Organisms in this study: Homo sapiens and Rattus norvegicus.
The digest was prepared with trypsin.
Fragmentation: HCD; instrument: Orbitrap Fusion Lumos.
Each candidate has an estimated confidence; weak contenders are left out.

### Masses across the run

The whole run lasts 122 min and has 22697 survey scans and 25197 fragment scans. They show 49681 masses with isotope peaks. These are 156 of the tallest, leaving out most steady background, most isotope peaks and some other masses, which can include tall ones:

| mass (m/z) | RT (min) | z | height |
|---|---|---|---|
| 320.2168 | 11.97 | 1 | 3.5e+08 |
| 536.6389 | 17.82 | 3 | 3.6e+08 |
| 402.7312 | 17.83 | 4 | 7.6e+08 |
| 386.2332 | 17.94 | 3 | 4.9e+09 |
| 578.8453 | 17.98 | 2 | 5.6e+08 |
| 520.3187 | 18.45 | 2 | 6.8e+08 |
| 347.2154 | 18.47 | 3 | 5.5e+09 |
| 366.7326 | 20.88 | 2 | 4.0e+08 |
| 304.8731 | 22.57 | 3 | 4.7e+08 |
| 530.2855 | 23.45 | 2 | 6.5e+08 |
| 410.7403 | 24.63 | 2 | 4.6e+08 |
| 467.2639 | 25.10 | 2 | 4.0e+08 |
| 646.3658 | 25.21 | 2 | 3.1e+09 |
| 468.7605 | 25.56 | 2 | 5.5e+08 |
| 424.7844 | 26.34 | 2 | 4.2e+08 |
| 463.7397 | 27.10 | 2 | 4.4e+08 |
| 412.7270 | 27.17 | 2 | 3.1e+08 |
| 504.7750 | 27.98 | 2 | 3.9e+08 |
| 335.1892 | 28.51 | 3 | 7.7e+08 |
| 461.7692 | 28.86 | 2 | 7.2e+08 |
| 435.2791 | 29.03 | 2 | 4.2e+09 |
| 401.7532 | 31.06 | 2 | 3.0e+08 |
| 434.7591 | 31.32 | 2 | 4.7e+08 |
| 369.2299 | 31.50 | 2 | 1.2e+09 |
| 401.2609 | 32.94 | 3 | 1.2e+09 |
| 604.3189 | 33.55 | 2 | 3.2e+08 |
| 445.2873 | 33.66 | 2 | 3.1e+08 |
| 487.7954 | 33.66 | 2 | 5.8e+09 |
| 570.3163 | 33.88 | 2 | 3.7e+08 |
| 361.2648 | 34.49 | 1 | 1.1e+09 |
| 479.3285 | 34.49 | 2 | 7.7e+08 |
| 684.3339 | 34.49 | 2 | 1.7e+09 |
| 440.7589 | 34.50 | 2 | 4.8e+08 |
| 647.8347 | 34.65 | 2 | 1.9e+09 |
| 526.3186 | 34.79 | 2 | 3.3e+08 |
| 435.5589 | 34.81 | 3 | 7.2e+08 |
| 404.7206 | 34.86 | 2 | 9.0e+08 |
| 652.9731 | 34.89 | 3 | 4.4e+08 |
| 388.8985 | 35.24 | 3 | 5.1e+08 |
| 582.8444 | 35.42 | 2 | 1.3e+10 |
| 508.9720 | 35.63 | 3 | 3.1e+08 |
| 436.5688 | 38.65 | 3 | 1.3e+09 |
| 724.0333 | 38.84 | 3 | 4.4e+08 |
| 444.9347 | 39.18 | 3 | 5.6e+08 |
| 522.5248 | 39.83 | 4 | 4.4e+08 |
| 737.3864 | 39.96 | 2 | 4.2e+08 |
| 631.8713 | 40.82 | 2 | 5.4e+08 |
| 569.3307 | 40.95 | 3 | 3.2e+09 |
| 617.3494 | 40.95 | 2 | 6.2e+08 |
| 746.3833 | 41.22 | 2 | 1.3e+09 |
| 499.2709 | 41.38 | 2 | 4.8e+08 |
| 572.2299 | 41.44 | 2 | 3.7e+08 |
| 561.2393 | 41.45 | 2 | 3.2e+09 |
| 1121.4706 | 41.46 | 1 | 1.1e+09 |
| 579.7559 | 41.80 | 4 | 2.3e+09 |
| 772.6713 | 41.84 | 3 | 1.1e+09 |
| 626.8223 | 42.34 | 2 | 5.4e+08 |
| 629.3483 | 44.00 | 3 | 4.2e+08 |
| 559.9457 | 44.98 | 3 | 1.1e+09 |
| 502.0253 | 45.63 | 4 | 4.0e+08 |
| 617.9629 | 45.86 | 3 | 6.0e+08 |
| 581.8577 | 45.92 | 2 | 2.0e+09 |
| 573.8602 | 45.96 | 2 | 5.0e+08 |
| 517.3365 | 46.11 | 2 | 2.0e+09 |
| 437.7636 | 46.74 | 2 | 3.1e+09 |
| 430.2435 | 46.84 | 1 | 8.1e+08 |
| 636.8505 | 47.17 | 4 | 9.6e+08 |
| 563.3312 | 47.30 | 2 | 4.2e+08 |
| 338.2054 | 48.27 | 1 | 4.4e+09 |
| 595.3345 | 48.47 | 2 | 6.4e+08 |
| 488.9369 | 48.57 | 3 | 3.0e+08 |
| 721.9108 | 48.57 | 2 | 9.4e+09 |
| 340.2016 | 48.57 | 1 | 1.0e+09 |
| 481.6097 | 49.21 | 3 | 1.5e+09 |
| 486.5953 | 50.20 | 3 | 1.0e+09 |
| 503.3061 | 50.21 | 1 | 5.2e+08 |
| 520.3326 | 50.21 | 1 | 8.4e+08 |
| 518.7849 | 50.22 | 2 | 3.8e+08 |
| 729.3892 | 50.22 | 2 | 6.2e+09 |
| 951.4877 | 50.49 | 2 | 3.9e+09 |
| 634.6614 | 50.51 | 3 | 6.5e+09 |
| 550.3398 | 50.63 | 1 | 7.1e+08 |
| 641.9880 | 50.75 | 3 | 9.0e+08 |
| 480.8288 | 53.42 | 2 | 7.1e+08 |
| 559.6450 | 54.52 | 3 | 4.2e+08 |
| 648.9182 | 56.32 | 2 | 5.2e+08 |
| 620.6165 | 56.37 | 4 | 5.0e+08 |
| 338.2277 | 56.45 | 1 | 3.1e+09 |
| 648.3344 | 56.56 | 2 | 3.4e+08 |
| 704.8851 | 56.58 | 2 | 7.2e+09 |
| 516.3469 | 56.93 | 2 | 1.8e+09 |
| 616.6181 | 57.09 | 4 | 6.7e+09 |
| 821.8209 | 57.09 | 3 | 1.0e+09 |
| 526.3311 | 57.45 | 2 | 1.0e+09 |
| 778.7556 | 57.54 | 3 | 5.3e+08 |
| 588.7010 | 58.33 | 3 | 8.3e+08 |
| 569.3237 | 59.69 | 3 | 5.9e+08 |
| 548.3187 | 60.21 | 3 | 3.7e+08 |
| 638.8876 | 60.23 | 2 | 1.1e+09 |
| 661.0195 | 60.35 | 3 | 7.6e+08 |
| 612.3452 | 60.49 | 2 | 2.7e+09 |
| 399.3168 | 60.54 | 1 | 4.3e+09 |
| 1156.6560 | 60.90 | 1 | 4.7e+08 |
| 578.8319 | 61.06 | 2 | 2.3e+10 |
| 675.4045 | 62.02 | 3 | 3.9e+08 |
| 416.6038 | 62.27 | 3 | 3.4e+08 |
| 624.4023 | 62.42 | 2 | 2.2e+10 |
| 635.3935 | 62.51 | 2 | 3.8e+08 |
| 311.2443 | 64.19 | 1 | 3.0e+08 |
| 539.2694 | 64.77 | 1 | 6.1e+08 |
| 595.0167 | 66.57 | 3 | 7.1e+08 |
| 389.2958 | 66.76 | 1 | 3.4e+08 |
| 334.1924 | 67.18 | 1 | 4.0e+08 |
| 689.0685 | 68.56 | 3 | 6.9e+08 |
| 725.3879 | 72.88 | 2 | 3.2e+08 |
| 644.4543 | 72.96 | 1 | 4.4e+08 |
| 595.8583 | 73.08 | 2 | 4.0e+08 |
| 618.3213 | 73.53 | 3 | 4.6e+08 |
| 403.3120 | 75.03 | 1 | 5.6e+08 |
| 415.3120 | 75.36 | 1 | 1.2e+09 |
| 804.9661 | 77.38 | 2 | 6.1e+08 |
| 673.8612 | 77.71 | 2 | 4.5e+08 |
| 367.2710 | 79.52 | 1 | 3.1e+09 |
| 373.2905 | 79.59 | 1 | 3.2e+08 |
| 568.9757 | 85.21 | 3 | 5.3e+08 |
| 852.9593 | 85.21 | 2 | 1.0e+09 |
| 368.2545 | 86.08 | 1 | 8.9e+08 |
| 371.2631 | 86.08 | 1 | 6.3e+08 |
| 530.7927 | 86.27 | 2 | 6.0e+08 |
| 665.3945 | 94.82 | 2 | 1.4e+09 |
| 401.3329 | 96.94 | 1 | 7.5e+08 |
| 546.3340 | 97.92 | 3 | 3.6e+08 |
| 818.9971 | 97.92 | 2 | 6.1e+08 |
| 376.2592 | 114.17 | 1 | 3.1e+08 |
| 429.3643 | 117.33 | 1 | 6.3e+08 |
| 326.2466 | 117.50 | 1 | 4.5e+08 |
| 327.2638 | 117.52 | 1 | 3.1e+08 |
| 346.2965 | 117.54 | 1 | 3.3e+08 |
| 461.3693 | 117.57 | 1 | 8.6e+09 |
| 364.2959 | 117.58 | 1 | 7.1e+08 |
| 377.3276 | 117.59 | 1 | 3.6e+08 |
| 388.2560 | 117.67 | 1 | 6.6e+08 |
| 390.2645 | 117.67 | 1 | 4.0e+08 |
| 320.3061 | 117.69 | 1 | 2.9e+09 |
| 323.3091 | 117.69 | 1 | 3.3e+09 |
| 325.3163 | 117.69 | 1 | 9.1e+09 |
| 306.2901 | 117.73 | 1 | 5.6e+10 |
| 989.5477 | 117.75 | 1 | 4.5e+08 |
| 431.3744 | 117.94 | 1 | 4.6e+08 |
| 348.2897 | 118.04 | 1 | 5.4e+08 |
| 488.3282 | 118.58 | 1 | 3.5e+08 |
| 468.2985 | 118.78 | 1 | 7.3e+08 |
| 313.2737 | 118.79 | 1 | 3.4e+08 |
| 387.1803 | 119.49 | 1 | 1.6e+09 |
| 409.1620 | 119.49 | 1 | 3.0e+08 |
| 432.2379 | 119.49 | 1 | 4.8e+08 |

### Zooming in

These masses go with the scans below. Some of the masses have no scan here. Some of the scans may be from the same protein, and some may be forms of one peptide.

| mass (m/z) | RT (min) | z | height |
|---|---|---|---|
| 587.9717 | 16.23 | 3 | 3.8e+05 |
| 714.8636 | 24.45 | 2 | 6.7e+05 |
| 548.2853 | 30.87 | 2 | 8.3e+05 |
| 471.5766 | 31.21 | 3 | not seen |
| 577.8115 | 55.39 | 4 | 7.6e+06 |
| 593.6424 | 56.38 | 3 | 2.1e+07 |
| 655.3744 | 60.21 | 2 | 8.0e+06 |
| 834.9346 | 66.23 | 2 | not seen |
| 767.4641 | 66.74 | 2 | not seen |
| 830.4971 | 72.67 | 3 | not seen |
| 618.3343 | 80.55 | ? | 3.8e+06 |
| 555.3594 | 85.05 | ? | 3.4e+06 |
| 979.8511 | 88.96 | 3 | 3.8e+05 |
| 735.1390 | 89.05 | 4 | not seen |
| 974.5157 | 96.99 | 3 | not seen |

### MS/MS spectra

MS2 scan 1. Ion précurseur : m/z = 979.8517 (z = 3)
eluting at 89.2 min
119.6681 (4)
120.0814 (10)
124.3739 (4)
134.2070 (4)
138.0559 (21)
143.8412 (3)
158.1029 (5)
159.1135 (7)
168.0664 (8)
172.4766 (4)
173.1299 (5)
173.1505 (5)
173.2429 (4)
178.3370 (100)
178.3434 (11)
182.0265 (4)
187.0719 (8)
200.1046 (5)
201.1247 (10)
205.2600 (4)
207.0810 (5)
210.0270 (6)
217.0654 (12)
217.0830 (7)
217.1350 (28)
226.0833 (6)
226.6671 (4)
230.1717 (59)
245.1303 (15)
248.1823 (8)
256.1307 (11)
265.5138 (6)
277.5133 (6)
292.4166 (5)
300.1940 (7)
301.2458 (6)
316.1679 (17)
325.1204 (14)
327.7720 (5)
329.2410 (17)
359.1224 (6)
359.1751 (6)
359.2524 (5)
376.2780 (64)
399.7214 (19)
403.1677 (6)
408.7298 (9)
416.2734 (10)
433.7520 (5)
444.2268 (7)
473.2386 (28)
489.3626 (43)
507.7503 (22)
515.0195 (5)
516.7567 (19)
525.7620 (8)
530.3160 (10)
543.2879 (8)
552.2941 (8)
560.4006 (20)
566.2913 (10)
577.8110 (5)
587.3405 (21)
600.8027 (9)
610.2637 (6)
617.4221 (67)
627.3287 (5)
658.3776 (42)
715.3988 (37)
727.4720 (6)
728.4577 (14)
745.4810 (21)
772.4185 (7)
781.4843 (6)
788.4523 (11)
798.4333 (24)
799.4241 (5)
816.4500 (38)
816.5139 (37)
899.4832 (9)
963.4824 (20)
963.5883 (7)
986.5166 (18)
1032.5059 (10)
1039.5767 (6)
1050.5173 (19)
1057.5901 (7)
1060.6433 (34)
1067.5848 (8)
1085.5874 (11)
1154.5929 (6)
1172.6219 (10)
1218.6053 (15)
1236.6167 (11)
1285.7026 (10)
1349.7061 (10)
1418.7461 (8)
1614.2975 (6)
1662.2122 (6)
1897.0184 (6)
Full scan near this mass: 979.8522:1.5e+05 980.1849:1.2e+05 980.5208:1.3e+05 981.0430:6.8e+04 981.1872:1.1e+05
Peak annotations: 376.2780 y1, 489.3626 y2, 560.4006 y3, 617.4221 y4, 745.4810 y5, 816.5139 y6, 963.5883 y7, 1060.6433 y8, 1418.7461 y11, 329.2410 b1, 416.2734 b2, 530.3160 b3, 587.3405 b4, 658.3776 b5, 715.3988 b6, 816.4500 b7, 963.4824 b8, 1050.5173 b9, 1236.6167 b11, 1349.7061 b12, 359.2524 y1-17, 728.4577 y5-17, 798.4333 b7-18, 799.4241 b7-17, 899.4832 b8-64, 986.5166 b9-64, 1032.5059 b9-18, 1085.5874 b10-64, 1172.6219 b11-64, 1218.6053 b11-18, 1285.7026 b12-64, 301.2458 a1, 788.4523 a7, 173.1299 int. SL-28, 187.0719 int. AD, 200.1046 int. AQ, 201.1247 int. SL, 217.1350 int. PF-28, 245.1303 int. PF, 300.1940 int. VSL, 316.1679 int. PFA, 359.1224 int. DEN, 359.1751 int. NPF, 444.2268 int. PFAQ, 120.0814 imm F, 230.1717 tag ion
Possible identities: {"(tmt)-VSNGAGTM(ox)SVSLVADENPFAQGALK(tmt)": 0.99}

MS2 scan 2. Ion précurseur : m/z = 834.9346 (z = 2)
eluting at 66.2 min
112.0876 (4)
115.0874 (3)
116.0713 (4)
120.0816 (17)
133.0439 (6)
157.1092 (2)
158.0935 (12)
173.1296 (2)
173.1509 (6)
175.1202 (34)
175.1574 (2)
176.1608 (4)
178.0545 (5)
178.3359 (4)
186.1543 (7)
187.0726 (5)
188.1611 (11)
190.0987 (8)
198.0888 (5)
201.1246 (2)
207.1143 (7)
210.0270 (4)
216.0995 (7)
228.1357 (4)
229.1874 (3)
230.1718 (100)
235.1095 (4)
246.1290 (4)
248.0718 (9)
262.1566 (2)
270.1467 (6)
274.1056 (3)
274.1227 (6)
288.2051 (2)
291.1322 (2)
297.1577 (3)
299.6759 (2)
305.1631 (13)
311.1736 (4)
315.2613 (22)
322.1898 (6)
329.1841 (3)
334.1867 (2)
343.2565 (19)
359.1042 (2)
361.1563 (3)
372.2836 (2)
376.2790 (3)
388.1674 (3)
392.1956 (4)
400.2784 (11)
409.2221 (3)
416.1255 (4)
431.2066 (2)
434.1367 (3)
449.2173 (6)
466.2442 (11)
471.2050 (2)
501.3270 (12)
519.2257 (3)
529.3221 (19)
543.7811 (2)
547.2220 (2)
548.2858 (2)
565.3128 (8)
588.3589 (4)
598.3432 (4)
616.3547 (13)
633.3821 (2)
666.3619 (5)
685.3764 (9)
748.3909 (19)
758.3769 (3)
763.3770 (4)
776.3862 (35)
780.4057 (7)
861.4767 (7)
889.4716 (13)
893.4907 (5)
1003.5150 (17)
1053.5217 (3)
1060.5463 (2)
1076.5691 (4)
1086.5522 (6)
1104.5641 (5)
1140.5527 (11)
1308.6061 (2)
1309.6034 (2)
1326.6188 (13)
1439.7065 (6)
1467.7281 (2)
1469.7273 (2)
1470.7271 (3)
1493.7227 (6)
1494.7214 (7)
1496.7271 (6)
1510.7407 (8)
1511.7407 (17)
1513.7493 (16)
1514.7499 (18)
Peak annotations: 175.1202 y1, 322.1898 y2, 409.2221 y3, 466.2442 y4, 565.3128 y5, 666.3619 y6, 780.4057 y7, 893.4907 y8, 1053.5217 y9, 1140.5527 y10, 1326.6188 y12, 343.2565 b1, 400.2784 b2, 529.3221 b3, 616.3547 b4, 776.3862 b5, 889.4716 b6, 1003.5150 b7, 1104.5641 b8, 157.1092 y1-18, 158.0935 y1-17, 305.1631 y2-17, 392.1956 y3-17, 449.2173 y4-17, 548.2858 y5-17, 763.3770 y7-17, 1308.6061 y12-18, 1309.6034 y12-17, 598.3432 b4-18, 758.3769 b5-18, 1086.5522 b8-18, 315.2613 a1, 372.2836 a2, 501.3270 a3, 588.3589 a4, 748.3909 a5, 861.4767 a6, 1076.5691 a8, 173.1296 int. TV-28, 187.0726 int. GE, 198.0888 int. NT-18, 201.1246 int. TV, 207.1143 int. SF-28, 216.0995 int. NT, 228.1357 int. IN, 235.1095 int. SF, 246.1290 int. C(cam)I-28, 248.0718 int. SC(cam), 274.1056 int. GES, 274.1227 int. C(cam)I, 311.1736 int. INT-18, 329.1841 int. INT, 361.1563 int. SC(cam)I, 388.1674 int. C(cam)IN, 434.1367 int. GESC(cam), 112.0876 imm R-17, 120.0816 imm F, 133.0439 imm C(cam), 230.1718 tag ion
Possible identities: {"(tmt)-LGESC(cam)INTVGSFR": 0.99}

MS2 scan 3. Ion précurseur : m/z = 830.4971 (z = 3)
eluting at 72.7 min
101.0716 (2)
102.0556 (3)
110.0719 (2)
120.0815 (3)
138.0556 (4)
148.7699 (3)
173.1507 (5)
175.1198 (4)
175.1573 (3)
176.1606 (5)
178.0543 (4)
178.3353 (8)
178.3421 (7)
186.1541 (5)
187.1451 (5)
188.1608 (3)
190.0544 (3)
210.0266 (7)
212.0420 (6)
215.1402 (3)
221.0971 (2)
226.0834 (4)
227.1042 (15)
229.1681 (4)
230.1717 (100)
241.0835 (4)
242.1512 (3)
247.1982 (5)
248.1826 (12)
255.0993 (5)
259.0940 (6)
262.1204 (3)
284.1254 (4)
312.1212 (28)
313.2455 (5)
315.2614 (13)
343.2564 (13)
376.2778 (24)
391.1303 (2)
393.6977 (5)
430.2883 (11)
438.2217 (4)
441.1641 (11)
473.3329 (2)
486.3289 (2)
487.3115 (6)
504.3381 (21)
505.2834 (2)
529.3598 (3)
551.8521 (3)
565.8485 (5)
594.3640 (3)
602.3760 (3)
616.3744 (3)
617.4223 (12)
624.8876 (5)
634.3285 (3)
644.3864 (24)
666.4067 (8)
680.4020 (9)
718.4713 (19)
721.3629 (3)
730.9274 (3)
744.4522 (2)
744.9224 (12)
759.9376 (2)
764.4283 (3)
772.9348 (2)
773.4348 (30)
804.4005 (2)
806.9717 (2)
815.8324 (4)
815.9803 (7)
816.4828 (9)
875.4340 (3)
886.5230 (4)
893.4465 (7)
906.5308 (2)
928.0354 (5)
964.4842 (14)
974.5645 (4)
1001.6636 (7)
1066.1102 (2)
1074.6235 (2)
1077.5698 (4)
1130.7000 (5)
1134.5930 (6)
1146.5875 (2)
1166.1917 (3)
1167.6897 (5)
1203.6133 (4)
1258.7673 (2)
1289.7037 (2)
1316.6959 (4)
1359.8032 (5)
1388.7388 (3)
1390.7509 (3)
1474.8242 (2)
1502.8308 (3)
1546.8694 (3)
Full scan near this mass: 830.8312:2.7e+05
Peak annotations: 376.2778 y1, 504.3381 y2, 617.4223 y3, 718.4713 y4, 1001.6636 y7, 1258.7673 y9, 343.2564 b1, 430.2883 b2, 529.3598 b3, 644.3864 b4, 1130.7000 b6, 565.8485 b6^2, 616.3744 b7^2, 1359.8032 b8, 680.4020 b8^2, 744.9224 b9^2, 773.4348 b10^2, 886.5230 b12^2, 486.3289 y2-18, 487.3115 y2-17, 764.4283 b10-18^2, 928.0354 b13-18^2, 315.2614 a1, 101.0716 imm Q, 102.0556 imm E, 230.1717 tag ion
Possible identities: {"(tmt)-ISVDK(tmt)ETQEGIITIQK(tmt)": 0.99}

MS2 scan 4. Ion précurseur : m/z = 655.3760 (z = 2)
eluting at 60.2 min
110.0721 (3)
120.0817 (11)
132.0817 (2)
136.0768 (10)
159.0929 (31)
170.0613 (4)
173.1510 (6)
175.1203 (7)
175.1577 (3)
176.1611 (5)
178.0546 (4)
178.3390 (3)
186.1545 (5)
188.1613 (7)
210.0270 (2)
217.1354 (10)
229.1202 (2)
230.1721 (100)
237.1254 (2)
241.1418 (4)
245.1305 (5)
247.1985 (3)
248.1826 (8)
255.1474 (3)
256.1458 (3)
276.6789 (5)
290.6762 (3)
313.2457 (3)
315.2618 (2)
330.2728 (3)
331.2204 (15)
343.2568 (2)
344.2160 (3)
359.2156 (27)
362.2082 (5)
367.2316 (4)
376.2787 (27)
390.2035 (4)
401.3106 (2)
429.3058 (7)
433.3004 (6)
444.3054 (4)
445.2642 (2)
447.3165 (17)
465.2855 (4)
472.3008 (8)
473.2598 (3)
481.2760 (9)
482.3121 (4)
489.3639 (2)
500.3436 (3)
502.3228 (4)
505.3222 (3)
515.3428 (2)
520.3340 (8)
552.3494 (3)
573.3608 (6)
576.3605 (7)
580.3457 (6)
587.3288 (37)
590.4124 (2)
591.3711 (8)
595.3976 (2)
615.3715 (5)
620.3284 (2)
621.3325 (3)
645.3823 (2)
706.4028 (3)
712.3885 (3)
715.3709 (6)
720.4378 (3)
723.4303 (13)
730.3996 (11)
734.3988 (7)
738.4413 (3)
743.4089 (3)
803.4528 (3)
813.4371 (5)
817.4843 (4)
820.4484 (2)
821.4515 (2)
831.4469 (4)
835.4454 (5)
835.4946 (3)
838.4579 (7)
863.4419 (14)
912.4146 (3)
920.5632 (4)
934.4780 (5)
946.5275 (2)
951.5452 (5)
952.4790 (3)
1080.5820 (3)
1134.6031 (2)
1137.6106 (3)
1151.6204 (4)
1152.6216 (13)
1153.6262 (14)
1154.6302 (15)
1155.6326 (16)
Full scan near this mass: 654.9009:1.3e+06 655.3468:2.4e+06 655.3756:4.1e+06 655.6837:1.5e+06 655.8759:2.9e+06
Peak annotations: 376.2787 y1, 447.3165 y2, 576.3605 y3, 723.4303 y4, 838.4579 y5, 951.5452 y6, 359.2156 b1, 472.3008 b2, 587.3288 b3, 734.3988 b4, 863.4419 b5, 934.4780 b6, 429.3058 y2-18, 706.4028 y4-17, 820.4484 y5-18, 331.2204 a1, 444.3054 a2, 835.4454 a5, 120.0817 imm F, 230.1721 tag ion
Possible identities: {"(tmt)-ELDFEAK(tmt)": 0.99}

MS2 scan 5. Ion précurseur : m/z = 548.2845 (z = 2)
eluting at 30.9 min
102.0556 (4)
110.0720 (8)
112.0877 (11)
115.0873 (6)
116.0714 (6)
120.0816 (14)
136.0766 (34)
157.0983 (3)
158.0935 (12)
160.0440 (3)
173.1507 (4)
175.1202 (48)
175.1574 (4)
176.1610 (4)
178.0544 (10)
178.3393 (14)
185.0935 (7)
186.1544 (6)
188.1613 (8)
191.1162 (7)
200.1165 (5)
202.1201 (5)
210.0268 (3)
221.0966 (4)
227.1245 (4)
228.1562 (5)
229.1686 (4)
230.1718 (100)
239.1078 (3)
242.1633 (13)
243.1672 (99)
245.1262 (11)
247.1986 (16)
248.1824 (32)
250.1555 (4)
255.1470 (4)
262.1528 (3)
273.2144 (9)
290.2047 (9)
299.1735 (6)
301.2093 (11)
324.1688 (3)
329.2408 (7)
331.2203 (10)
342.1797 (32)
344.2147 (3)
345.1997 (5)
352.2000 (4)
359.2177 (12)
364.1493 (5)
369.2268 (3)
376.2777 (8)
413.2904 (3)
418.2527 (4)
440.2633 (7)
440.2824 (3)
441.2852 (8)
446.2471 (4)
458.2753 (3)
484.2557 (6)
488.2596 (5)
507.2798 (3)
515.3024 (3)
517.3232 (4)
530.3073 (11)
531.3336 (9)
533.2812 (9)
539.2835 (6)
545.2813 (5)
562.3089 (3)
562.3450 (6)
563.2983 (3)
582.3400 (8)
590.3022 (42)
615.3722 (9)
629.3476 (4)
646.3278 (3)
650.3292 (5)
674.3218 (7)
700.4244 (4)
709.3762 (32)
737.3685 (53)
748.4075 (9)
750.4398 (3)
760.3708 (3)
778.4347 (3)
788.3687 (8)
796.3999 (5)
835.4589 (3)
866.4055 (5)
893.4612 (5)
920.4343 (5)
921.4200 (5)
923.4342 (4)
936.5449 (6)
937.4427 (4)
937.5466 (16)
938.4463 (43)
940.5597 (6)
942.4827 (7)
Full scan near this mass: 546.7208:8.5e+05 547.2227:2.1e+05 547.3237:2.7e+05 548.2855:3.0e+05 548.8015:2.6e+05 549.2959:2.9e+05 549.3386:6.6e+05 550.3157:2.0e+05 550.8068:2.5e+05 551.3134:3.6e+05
Peak annotations: 175.1202 y1, 262.1528 y2, 563.2983 y5, 650.3292 y6, 359.2177 b1, 446.2471 b2, 533.2812 b3, 590.3022 b4, 737.3685 b5, 158.0935 y1-17, 245.1262 y2-17, 342.1797 y3-17, 545.2813 y5-18, 331.2203 a1, 418.2527 a2, 562.3089 a4, 709.3762 a5, 539.2835 precursor-18^2, 102.0556 imm E, 112.0877 imm R-17, 120.0816 imm F, 230.1718 tag ion
Possible identities: {"(tmt)-ESSGFPSR": 0.99}

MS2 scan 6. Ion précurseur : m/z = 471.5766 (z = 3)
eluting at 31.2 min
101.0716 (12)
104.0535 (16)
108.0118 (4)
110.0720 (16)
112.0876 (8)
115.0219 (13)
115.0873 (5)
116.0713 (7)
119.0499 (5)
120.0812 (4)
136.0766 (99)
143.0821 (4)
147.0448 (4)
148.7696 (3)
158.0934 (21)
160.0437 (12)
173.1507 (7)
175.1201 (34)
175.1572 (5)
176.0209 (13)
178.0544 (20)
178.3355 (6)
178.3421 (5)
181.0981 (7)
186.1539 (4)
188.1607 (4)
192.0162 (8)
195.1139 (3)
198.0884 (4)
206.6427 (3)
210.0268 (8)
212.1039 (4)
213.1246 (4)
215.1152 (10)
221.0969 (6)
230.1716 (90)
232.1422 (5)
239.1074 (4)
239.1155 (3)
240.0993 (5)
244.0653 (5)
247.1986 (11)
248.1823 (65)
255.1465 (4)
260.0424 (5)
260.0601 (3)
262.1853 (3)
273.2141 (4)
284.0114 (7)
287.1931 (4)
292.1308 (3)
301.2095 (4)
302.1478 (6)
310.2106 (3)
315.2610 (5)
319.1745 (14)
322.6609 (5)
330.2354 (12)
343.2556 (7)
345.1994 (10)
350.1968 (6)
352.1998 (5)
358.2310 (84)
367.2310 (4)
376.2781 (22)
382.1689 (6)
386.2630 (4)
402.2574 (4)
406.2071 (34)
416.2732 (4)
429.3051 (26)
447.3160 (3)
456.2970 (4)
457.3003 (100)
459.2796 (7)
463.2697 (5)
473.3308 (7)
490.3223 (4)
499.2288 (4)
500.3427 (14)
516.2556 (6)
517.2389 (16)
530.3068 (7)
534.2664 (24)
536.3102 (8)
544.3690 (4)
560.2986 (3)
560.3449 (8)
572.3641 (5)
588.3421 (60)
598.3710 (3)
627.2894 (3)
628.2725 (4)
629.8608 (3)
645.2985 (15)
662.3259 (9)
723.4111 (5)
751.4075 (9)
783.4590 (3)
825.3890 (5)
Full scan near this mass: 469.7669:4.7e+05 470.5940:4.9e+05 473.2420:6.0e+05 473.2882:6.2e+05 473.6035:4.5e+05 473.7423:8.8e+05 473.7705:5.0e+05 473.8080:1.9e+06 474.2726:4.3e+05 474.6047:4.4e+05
Peak annotations: 175.1201 y1, 232.1422 y2, 319.1745 y3, 406.2071 y4, 534.2664 y5, 662.3259 y6, 825.3890 y7, 358.2310 b1, 457.3003 b2, 588.3421 b3, 751.4075 b4, 158.0934 y1-17, 215.1152 y2-17, 302.1478 y3-17, 516.2556 y5-18, 517.2389 y5-17, 645.2985 y6-17, 322.6609 y6-18^2, 330.2354 a1, 429.3051 a2, 560.3449 a3, 723.4111 a4, 292.1308 int. YQ, 101.0716 imm Q, 104.0535 imm M, 112.0876 imm R-17, 136.0766 imm Y, 230.1716 tag ion
Possible identities: {"(tmt)-QVMYQQSSGR": 0.99}

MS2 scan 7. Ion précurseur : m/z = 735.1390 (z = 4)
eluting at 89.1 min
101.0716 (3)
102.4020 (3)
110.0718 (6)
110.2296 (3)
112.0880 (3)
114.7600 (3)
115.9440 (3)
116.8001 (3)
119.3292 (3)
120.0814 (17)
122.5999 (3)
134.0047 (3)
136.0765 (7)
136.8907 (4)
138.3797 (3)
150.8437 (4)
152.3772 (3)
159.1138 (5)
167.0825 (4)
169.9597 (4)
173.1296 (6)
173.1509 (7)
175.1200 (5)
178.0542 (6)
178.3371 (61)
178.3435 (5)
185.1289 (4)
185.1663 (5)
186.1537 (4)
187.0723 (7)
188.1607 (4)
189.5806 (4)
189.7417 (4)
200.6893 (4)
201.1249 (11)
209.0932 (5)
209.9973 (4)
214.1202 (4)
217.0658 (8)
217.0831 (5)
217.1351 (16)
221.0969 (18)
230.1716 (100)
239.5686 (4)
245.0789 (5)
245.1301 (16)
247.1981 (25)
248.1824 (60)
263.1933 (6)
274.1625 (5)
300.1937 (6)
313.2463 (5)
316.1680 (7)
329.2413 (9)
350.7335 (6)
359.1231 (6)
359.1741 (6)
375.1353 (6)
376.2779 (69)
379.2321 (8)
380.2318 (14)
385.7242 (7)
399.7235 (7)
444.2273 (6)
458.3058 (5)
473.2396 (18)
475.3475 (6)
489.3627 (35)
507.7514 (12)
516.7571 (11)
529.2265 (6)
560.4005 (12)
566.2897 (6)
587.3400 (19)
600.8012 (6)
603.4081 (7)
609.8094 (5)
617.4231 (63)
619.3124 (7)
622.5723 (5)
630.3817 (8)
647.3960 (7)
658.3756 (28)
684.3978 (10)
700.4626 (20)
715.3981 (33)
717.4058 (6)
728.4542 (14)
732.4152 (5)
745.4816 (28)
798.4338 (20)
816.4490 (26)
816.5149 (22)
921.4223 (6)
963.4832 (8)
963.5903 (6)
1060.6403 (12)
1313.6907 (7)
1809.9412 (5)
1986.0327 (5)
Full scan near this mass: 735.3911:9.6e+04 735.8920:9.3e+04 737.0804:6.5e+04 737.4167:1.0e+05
Same neutral mass as scan 1, at another charge and at about the same time. The peaks in common include scan 1's y1, y2, y3, y4, y5, y6, y7 and y8.
Peak annotations: 376.2779 y1, 489.3627 y2, 560.4005 y3, 617.4231 y4, 745.4816 y5, 816.5149 y6, 963.5903 y7, 1060.6403 y8, 329.2413 b1, 587.3400 b4, 658.3756 b5, 715.3981 b6, 816.4490 b7, 963.4832 b8, 728.4542 y5-17, 798.4338 b7-18, 630.3817 a5, 300.1937 int. VSL, 316.1680 int. PFA, 359.1231 int. DEN, 359.1741 int. NPF, 444.2273 int. PFAQ, 101.0716 imm Q, 120.0814 imm F, 230.1716 tag ion
Possible identities: {"(tmt)-VSNGAGTM(ox)SVSLVADENPFAQGALK(tmt)": 0.99}

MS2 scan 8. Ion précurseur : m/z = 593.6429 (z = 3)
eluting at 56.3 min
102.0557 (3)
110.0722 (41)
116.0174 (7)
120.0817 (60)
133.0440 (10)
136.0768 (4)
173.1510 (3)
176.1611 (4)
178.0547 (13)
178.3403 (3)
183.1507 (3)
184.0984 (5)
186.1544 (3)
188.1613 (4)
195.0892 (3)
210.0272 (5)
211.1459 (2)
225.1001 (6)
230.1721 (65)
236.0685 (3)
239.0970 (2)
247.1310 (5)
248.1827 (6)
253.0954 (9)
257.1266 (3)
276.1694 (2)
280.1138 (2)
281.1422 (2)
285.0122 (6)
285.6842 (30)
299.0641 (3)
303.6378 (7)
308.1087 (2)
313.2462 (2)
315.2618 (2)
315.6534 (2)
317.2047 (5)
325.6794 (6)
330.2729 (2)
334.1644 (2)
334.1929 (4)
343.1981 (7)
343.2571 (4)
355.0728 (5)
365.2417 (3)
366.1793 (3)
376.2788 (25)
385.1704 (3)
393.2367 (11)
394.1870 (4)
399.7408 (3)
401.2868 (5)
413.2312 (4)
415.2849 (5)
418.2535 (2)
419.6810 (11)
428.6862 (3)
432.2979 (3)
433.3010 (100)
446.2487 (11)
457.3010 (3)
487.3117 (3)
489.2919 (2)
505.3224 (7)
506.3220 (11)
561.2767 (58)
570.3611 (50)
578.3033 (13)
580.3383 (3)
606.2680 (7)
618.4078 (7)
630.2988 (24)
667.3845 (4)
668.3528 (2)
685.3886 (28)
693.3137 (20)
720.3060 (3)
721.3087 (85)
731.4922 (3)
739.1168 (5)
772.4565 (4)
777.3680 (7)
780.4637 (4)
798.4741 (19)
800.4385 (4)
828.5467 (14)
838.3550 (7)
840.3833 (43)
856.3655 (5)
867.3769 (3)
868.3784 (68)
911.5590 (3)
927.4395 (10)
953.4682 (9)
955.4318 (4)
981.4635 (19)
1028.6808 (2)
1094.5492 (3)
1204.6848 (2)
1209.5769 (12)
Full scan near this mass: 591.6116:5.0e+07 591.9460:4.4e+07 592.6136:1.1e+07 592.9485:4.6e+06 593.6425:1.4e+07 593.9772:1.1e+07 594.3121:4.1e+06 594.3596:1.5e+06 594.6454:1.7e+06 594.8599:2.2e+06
Peak annotations: 376.2788 y1, 433.3010 y2, 570.3611 y3, 285.6842 y3^2, 685.3886 y4, 343.1981 y4^2, 798.4741 y5, 399.7408 y5^2, 911.5590 y6, 317.2047 b1, 446.2487 b2, 561.2767 b3, 721.3087 b4, 868.3784 b5, 981.4635 b6, 1094.5492 b7, 1209.5769 b8, 667.3845 y4-18, 334.1929 y4-18^2, 780.4637 y5-18, 418.2535 a2, 693.3137 a4, 840.3833 a5, 953.4682 a6, 195.0892 int. HG, 225.1001 int. DH-28, 253.0954 int. DH, 280.1138 int. C(cam)F-28, 308.1087 int. C(cam)F, 366.1793 int. LDH, 102.0557 imm E, 110.0722 imm H, 120.0817 imm F, 133.0440 imm C(cam), 230.1721 tag ion
Possible identities: {"(tmt)-SEDC(cam)FILDHGK(tmt)": 0.99}

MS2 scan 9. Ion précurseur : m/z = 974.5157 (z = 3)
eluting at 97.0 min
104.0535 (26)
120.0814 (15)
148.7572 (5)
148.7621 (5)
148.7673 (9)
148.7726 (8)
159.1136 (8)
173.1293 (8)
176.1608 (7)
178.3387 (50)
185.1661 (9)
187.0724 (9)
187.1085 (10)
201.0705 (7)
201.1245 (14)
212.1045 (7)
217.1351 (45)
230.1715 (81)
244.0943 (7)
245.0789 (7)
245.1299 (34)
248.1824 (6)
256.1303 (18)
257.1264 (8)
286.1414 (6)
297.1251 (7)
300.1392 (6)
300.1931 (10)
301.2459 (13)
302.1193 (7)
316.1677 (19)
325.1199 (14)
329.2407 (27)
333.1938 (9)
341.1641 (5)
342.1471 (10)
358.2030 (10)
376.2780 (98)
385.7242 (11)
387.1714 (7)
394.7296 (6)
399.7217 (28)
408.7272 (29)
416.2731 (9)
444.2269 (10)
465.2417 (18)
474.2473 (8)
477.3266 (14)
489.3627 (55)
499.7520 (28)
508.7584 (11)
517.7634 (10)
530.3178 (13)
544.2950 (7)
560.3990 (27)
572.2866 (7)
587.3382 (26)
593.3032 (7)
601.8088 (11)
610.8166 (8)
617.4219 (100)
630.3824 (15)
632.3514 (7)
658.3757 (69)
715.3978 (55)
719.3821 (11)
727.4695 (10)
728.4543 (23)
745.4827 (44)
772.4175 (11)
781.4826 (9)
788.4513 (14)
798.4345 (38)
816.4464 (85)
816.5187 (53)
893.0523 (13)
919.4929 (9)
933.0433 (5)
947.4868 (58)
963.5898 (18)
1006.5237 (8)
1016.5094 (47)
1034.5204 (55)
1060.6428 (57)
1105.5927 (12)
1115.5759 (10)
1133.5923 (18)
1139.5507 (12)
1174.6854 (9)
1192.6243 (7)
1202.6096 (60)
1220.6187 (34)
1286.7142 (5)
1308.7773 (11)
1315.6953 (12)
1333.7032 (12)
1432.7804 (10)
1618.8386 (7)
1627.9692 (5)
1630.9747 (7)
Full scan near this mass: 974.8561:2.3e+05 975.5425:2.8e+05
Compared with scan 7, this peptide measures about 16.00 Da lighter. Shared peaks include scan 7's y1, y2, y3, y4, y5, y6, y7 and y8. Shifted by that mass: that scan's b8 to 947.4868.
Peak annotations: 376.2780 y1, 489.3627 y2, 560.3990 y3, 617.4219 y4, 745.4827 y5, 816.5187 y6, 963.5898 y7, 1060.6428 y8, 1174.6854 y9, 329.2407 b1, 416.2731 b2, 530.3178 b3, 587.3382 b4, 658.3757 b5, 715.3978 b6, 816.4464 b7, 947.4868 b8, 1034.5204 b9, 1133.5923 b10, 1220.6187 b11, 1333.7032 b12, 1432.7804 b13, 1618.8386 b15, 728.4543 y5-17, 798.4345 b7-18, 1016.5094 b9-18, 1115.5759 b10-18, 1202.6096 b11-18, 1315.6953 b12-18, 301.2459 a1, 630.3824 a5, 788.4513 a7, 919.4929 a8, 1006.5237 a9, 1105.5927 a10, 1192.6243 a11, 159.1136 int. SV-28, 173.1293 int. SL-28, 187.0724 int. AD, 187.1085 int. SV, 201.1245 int. SL, 212.1045 int. NP, 217.1351 int. PF-28, 244.0943 int. EN, 245.0789 int. DE, 245.1299 int. PF, 257.1264 int. AQG, 286.1414 int. VAD, 300.1931 int. VSL, 316.1677 int. PFA, 444.2269 int. PFAQ, 572.2866 int. PFAQGA, 104.0535 imm M, 120.0814 imm F, 230.1715 tag ion
Possible identities: {"(tmt)-VSNGAGTMSVSLVADENPFAQGALK(tmt)": 0.99}

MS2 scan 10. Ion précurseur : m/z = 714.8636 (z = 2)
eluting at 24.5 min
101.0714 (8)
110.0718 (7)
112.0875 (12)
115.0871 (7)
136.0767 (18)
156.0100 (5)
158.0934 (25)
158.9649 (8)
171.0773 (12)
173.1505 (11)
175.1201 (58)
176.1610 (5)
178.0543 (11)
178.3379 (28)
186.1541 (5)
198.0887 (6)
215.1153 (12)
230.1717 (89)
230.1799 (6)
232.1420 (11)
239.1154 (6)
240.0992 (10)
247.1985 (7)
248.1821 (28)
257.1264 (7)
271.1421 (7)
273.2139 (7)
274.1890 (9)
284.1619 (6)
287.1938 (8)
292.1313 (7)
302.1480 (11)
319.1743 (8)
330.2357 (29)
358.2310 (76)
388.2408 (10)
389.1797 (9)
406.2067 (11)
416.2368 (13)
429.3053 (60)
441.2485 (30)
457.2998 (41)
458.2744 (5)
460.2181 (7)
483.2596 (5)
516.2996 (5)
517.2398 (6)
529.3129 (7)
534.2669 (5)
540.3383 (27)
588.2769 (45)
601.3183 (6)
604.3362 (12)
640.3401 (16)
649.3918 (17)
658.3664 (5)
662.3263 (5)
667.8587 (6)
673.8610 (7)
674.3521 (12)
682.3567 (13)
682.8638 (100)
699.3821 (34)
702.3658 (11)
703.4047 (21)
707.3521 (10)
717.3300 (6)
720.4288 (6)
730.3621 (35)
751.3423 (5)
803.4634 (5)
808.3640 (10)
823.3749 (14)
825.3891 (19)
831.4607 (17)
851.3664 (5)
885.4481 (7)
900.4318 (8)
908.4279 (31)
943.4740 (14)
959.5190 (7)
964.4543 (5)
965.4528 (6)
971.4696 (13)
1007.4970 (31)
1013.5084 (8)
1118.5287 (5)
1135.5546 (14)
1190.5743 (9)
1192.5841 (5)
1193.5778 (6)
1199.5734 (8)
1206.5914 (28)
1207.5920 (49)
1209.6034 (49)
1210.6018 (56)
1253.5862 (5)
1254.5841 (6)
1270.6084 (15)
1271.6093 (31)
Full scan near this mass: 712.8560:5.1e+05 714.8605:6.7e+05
Relative to scan 6, the neutral mass is about 16.00 Da heavier. The peaks in common include that scan's b2, y1, y2, y3, y4, y5, y6 and y7. Moved by the same mass: scan 6's b3 to 604.3362.
Peak annotations: 175.1201 y1, 232.1420 y2, 319.1743 y3, 406.2067 y4, 534.2669 y5, 662.3263 y6, 825.3891 y7, 358.2310 b1, 457.2998 b2, 604.3362 b3, 158.0934 y1-17, 215.1153 y2-17, 302.1480 y3-17, 389.1797 y4-17, 517.2398 y5-17, 808.3640 y7-17, 908.4279 y8-64, 1007.4970 y9-64, 540.3383 b3-64, 703.4047 b4-64, 831.4607 b5-64, 959.5190 b6-64, 330.2357 a1, 429.3053 a2, 682.8638 precursor-64^2, 101.0714 imm Q, 112.0875 imm R-17, 136.0767 imm Y, 230.1717 tag ion
Possible identities: {"(tmt)-QVM(ox)YQQSSGR": 0.90}

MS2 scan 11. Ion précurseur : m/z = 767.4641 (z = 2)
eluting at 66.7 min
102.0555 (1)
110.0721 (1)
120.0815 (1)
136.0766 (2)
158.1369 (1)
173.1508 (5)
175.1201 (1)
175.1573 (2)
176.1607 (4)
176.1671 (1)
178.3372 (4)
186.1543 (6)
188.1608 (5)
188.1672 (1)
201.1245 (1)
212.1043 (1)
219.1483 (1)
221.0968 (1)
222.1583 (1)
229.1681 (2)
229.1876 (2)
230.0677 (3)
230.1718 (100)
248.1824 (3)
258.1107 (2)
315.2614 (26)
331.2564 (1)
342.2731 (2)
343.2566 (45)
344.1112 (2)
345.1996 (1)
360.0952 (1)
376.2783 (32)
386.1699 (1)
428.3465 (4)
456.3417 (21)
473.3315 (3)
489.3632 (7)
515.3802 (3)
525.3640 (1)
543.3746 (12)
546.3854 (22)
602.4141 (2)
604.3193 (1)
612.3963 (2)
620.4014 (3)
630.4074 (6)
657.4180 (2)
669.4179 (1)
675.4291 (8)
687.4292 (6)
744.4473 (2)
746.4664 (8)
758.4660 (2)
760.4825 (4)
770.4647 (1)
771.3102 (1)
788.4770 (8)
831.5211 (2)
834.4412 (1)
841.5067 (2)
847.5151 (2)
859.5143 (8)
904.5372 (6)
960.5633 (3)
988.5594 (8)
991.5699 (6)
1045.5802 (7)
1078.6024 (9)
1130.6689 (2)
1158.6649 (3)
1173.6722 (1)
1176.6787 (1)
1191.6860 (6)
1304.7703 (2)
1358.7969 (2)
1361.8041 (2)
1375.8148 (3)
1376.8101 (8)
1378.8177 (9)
Peak annotations: 376.2783 y1, 489.3632 y2, 546.3854 y3, 675.4291 y4, 746.4664 y5, 847.5151 y6, 904.5372 y7, 991.5699 y8, 1078.6024 y9, 1191.6860 y10, 343.2566 b1, 456.3417 b2, 543.3746 b3, 630.4074 b4, 687.4292 b5, 788.4770 b6, 859.5143 b7, 988.5594 b8, 1045.5802 b9, 1158.6649 b10, 657.4180 y4-18, 1173.6722 y10-18, 525.3640 b3-18, 612.3963 b4-18, 669.4179 b5-18, 770.4647 b6-18, 841.5067 b7-18, 315.2614 a1, 428.3465 a2, 515.3802 a3, 602.4141 a4, 760.4825 a6, 831.5211 a7, 960.5633 a8, 1130.6689 a10, 758.4660 precursor-18^2, 201.1245 int. LS, 258.1107 int. AEG, 102.0555 imm E, 230.1718 tag ion
Possible identities: {"(tmt)-LLSSGTAEGLK(tmt)": 0.99}

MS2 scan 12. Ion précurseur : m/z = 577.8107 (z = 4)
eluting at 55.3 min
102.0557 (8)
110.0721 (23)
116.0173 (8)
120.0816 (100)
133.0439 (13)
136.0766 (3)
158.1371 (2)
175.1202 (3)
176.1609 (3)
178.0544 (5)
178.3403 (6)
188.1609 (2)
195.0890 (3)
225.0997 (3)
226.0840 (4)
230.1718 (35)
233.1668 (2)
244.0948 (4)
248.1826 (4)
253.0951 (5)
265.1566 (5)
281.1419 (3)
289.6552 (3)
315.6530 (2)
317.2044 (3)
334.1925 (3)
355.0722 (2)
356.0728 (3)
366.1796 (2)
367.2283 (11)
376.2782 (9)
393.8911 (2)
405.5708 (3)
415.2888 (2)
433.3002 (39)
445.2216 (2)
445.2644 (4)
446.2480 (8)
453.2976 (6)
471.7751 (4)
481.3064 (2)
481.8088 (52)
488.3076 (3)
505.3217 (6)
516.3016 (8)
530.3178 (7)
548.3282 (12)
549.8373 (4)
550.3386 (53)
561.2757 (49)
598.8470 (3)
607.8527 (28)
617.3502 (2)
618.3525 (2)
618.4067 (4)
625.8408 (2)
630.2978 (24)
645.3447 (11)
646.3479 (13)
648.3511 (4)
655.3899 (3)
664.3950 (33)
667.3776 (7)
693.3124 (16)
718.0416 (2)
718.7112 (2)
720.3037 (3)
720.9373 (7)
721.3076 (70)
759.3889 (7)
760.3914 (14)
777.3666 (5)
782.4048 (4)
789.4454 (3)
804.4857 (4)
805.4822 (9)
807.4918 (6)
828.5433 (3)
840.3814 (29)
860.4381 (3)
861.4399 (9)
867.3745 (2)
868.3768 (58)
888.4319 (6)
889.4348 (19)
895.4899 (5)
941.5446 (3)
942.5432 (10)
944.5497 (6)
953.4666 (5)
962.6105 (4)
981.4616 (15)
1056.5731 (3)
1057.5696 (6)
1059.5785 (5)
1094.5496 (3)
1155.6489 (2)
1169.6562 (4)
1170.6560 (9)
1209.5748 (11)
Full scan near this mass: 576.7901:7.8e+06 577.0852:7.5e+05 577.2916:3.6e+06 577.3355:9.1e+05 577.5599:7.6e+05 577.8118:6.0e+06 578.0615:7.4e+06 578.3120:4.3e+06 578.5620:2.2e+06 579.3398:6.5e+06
Compared with scan 8, this peptide measures about 529.31 Da heavier. Shared peaks include scan 8's b3, b4, b5, b6, b7, b8, y1 and y2. Shifted by that mass, divided by the ion's charge: scan 8's y3^2 to 550.3386 (y6^2 here), y4^2 to 607.8527 (y7^2 here), y5^2 to 664.3950 (y8^2 here).
Peak annotations: 376.2782 y1, 433.3002 y2, 548.3282 y3, 453.2976 y4^2, 962.6105 y5, 481.8088 y5^2, 550.3386 y6^2, 367.2283 y6^3, 607.8527 y7^2, 405.5708 y7^3, 664.3950 y8^2, 720.9373 y9^2, 317.2044 b1, 446.2480 b2, 561.2757 b3, 721.3076 b4, 868.3768 b5, 981.4616 b6, 1094.5496 b7, 1209.5748 b8, 415.2888 y2-18, 530.3178 y3-18, 598.8470 y7-18^2, 655.3899 y8-18^2, 693.3124 a4, 840.3814 a5, 953.4666 a6, 195.0890 int. HG, 225.0997 int. DH-28, 253.0951 int. DH, 366.1796 int. LDH, 667.3776 int. DHGK(tmt), 102.0557 imm E, 110.0721 imm H, 120.0816 imm F, 133.0439 imm C(cam), 230.1718 tag ion
Possible identities: {"(tmt)-SEDC(cam)FILDHGK(tmt)DGK(tmt)": 0.99}

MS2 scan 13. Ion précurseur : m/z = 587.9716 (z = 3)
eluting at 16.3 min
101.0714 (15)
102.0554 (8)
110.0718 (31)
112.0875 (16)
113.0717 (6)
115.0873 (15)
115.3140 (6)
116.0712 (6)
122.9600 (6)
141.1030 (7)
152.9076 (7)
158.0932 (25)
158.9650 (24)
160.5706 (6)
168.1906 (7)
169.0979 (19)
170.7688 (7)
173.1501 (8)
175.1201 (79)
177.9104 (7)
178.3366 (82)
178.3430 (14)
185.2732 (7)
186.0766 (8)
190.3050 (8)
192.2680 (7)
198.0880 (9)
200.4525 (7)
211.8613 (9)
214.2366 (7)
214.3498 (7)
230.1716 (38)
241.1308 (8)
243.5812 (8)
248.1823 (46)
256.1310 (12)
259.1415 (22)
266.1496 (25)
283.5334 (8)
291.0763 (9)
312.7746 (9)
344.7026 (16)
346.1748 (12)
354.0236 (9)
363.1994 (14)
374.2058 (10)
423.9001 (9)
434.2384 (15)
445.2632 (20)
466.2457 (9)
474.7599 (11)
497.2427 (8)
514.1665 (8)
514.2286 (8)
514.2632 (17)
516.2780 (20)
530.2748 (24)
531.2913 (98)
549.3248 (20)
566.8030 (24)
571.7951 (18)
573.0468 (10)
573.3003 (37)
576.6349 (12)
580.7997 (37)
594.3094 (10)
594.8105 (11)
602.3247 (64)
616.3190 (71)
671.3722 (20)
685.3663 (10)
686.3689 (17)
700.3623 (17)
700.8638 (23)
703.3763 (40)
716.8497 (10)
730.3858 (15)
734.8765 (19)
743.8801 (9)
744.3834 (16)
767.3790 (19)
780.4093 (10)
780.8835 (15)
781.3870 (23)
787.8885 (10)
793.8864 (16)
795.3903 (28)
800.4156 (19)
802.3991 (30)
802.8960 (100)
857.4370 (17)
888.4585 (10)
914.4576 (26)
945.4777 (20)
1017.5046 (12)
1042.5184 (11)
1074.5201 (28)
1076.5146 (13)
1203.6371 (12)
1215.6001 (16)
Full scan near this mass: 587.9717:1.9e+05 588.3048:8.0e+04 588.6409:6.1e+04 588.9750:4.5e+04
Peak annotations: 175.1201 y1, 363.1994 y3, 434.2384 y4, 531.2913 y5, 266.1496 y5^2, 602.3247 y6, 703.3763 y7, 888.4585 y9, 945.4777 y10, 1074.5201 y11, 445.2632 b3, 344.7026 b5^2, 466.2457 b8^2, 530.2748 b9^2, 580.7997 b10^2, 616.3190 b11^2, 700.3623 b13^2, 743.8801 b14^2, 158.0932 y1-17, 259.1415 y2-17, 346.1748 y3-17, 514.2632 y5-17, 685.3663 y7-18, 671.3722 b5-17, 800.4156 b6-17, 857.4370 b7-17, 914.4576 b8-17, 1042.5184 b9-17, 571.7951 b10-18^2, 734.8765 b14-18^2, 141.1030 int. AP-28, 169.0979 int. AP, 256.1310 int. PAS, 101.0714 imm Q, 102.0554 imm E, 112.0875 imm R-17, 230.1716 tag ion, 700.8638 b13^2 isotope
Possible identities: {"(tmt)-GGTSREGGQTAPASTR": 0.99}

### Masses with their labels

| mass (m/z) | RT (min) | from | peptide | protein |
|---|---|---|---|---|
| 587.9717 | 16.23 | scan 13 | (tmt)-GGTSREGGQTAPASTR | GSN |
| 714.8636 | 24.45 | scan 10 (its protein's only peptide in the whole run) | (tmt)-QVM(ox)YQQSSGR | EPDR1 (rests on one peptide) |
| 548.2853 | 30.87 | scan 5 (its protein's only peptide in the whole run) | (tmt)-ESSGFPSR | ALOXE3 (rests on one peptide) |
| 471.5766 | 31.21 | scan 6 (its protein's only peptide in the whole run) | (tmt)-QVMYQQSSGR | EPDR1 (rests on one peptide) |
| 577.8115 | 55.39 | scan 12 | (tmt)-SEDC(cam)FILDHGK(tmt)DGK(tmt) | GSN |
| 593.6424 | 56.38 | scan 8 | (tmt)-SEDC(cam)FILDHGK(tmt) | GSN |
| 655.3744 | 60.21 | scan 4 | (tmt)-ELDFEAK(tmt) | CDH7 |
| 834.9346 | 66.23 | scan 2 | (tmt)-LGESC(cam)INTVGSFR | FBLN1 |
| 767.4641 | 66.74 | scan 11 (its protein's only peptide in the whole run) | (tmt)-LLSSGTAEGLK(tmt) | IGLON5 (rests on one peptide) |
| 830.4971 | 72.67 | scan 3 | (tmt)-ISVDK(tmt)ETQEGIITIQK(tmt) | CDH7 |
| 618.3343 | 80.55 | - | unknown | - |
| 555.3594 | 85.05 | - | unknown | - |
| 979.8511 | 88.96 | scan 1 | (tmt)-VSNGAGTM(ox)SVSLVADENPFAQGALK(tmt) | GSN |
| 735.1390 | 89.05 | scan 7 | (tmt)-VSNGAGTM(ox)SVSLVADENPFAQGALK(tmt) | GSN |
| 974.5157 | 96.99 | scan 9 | (tmt)-VSNGAGTMSVSLVADENPFAQGALK(tmt) | GSN |

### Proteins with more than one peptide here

- Scans 1, 7, 8, 9, 12 and 13: 4 peptides of Gelsolin (GSN, P06396, Homo sapiens). These scans cover residues 303-341 and 549-564 of its 782 residues.
- Scans 3 and 4: 2 peptides of Cadherin-7 (CDH7, Q9ULB5, Homo sapiens). These scans cover residues 312-334 of its 785 residues.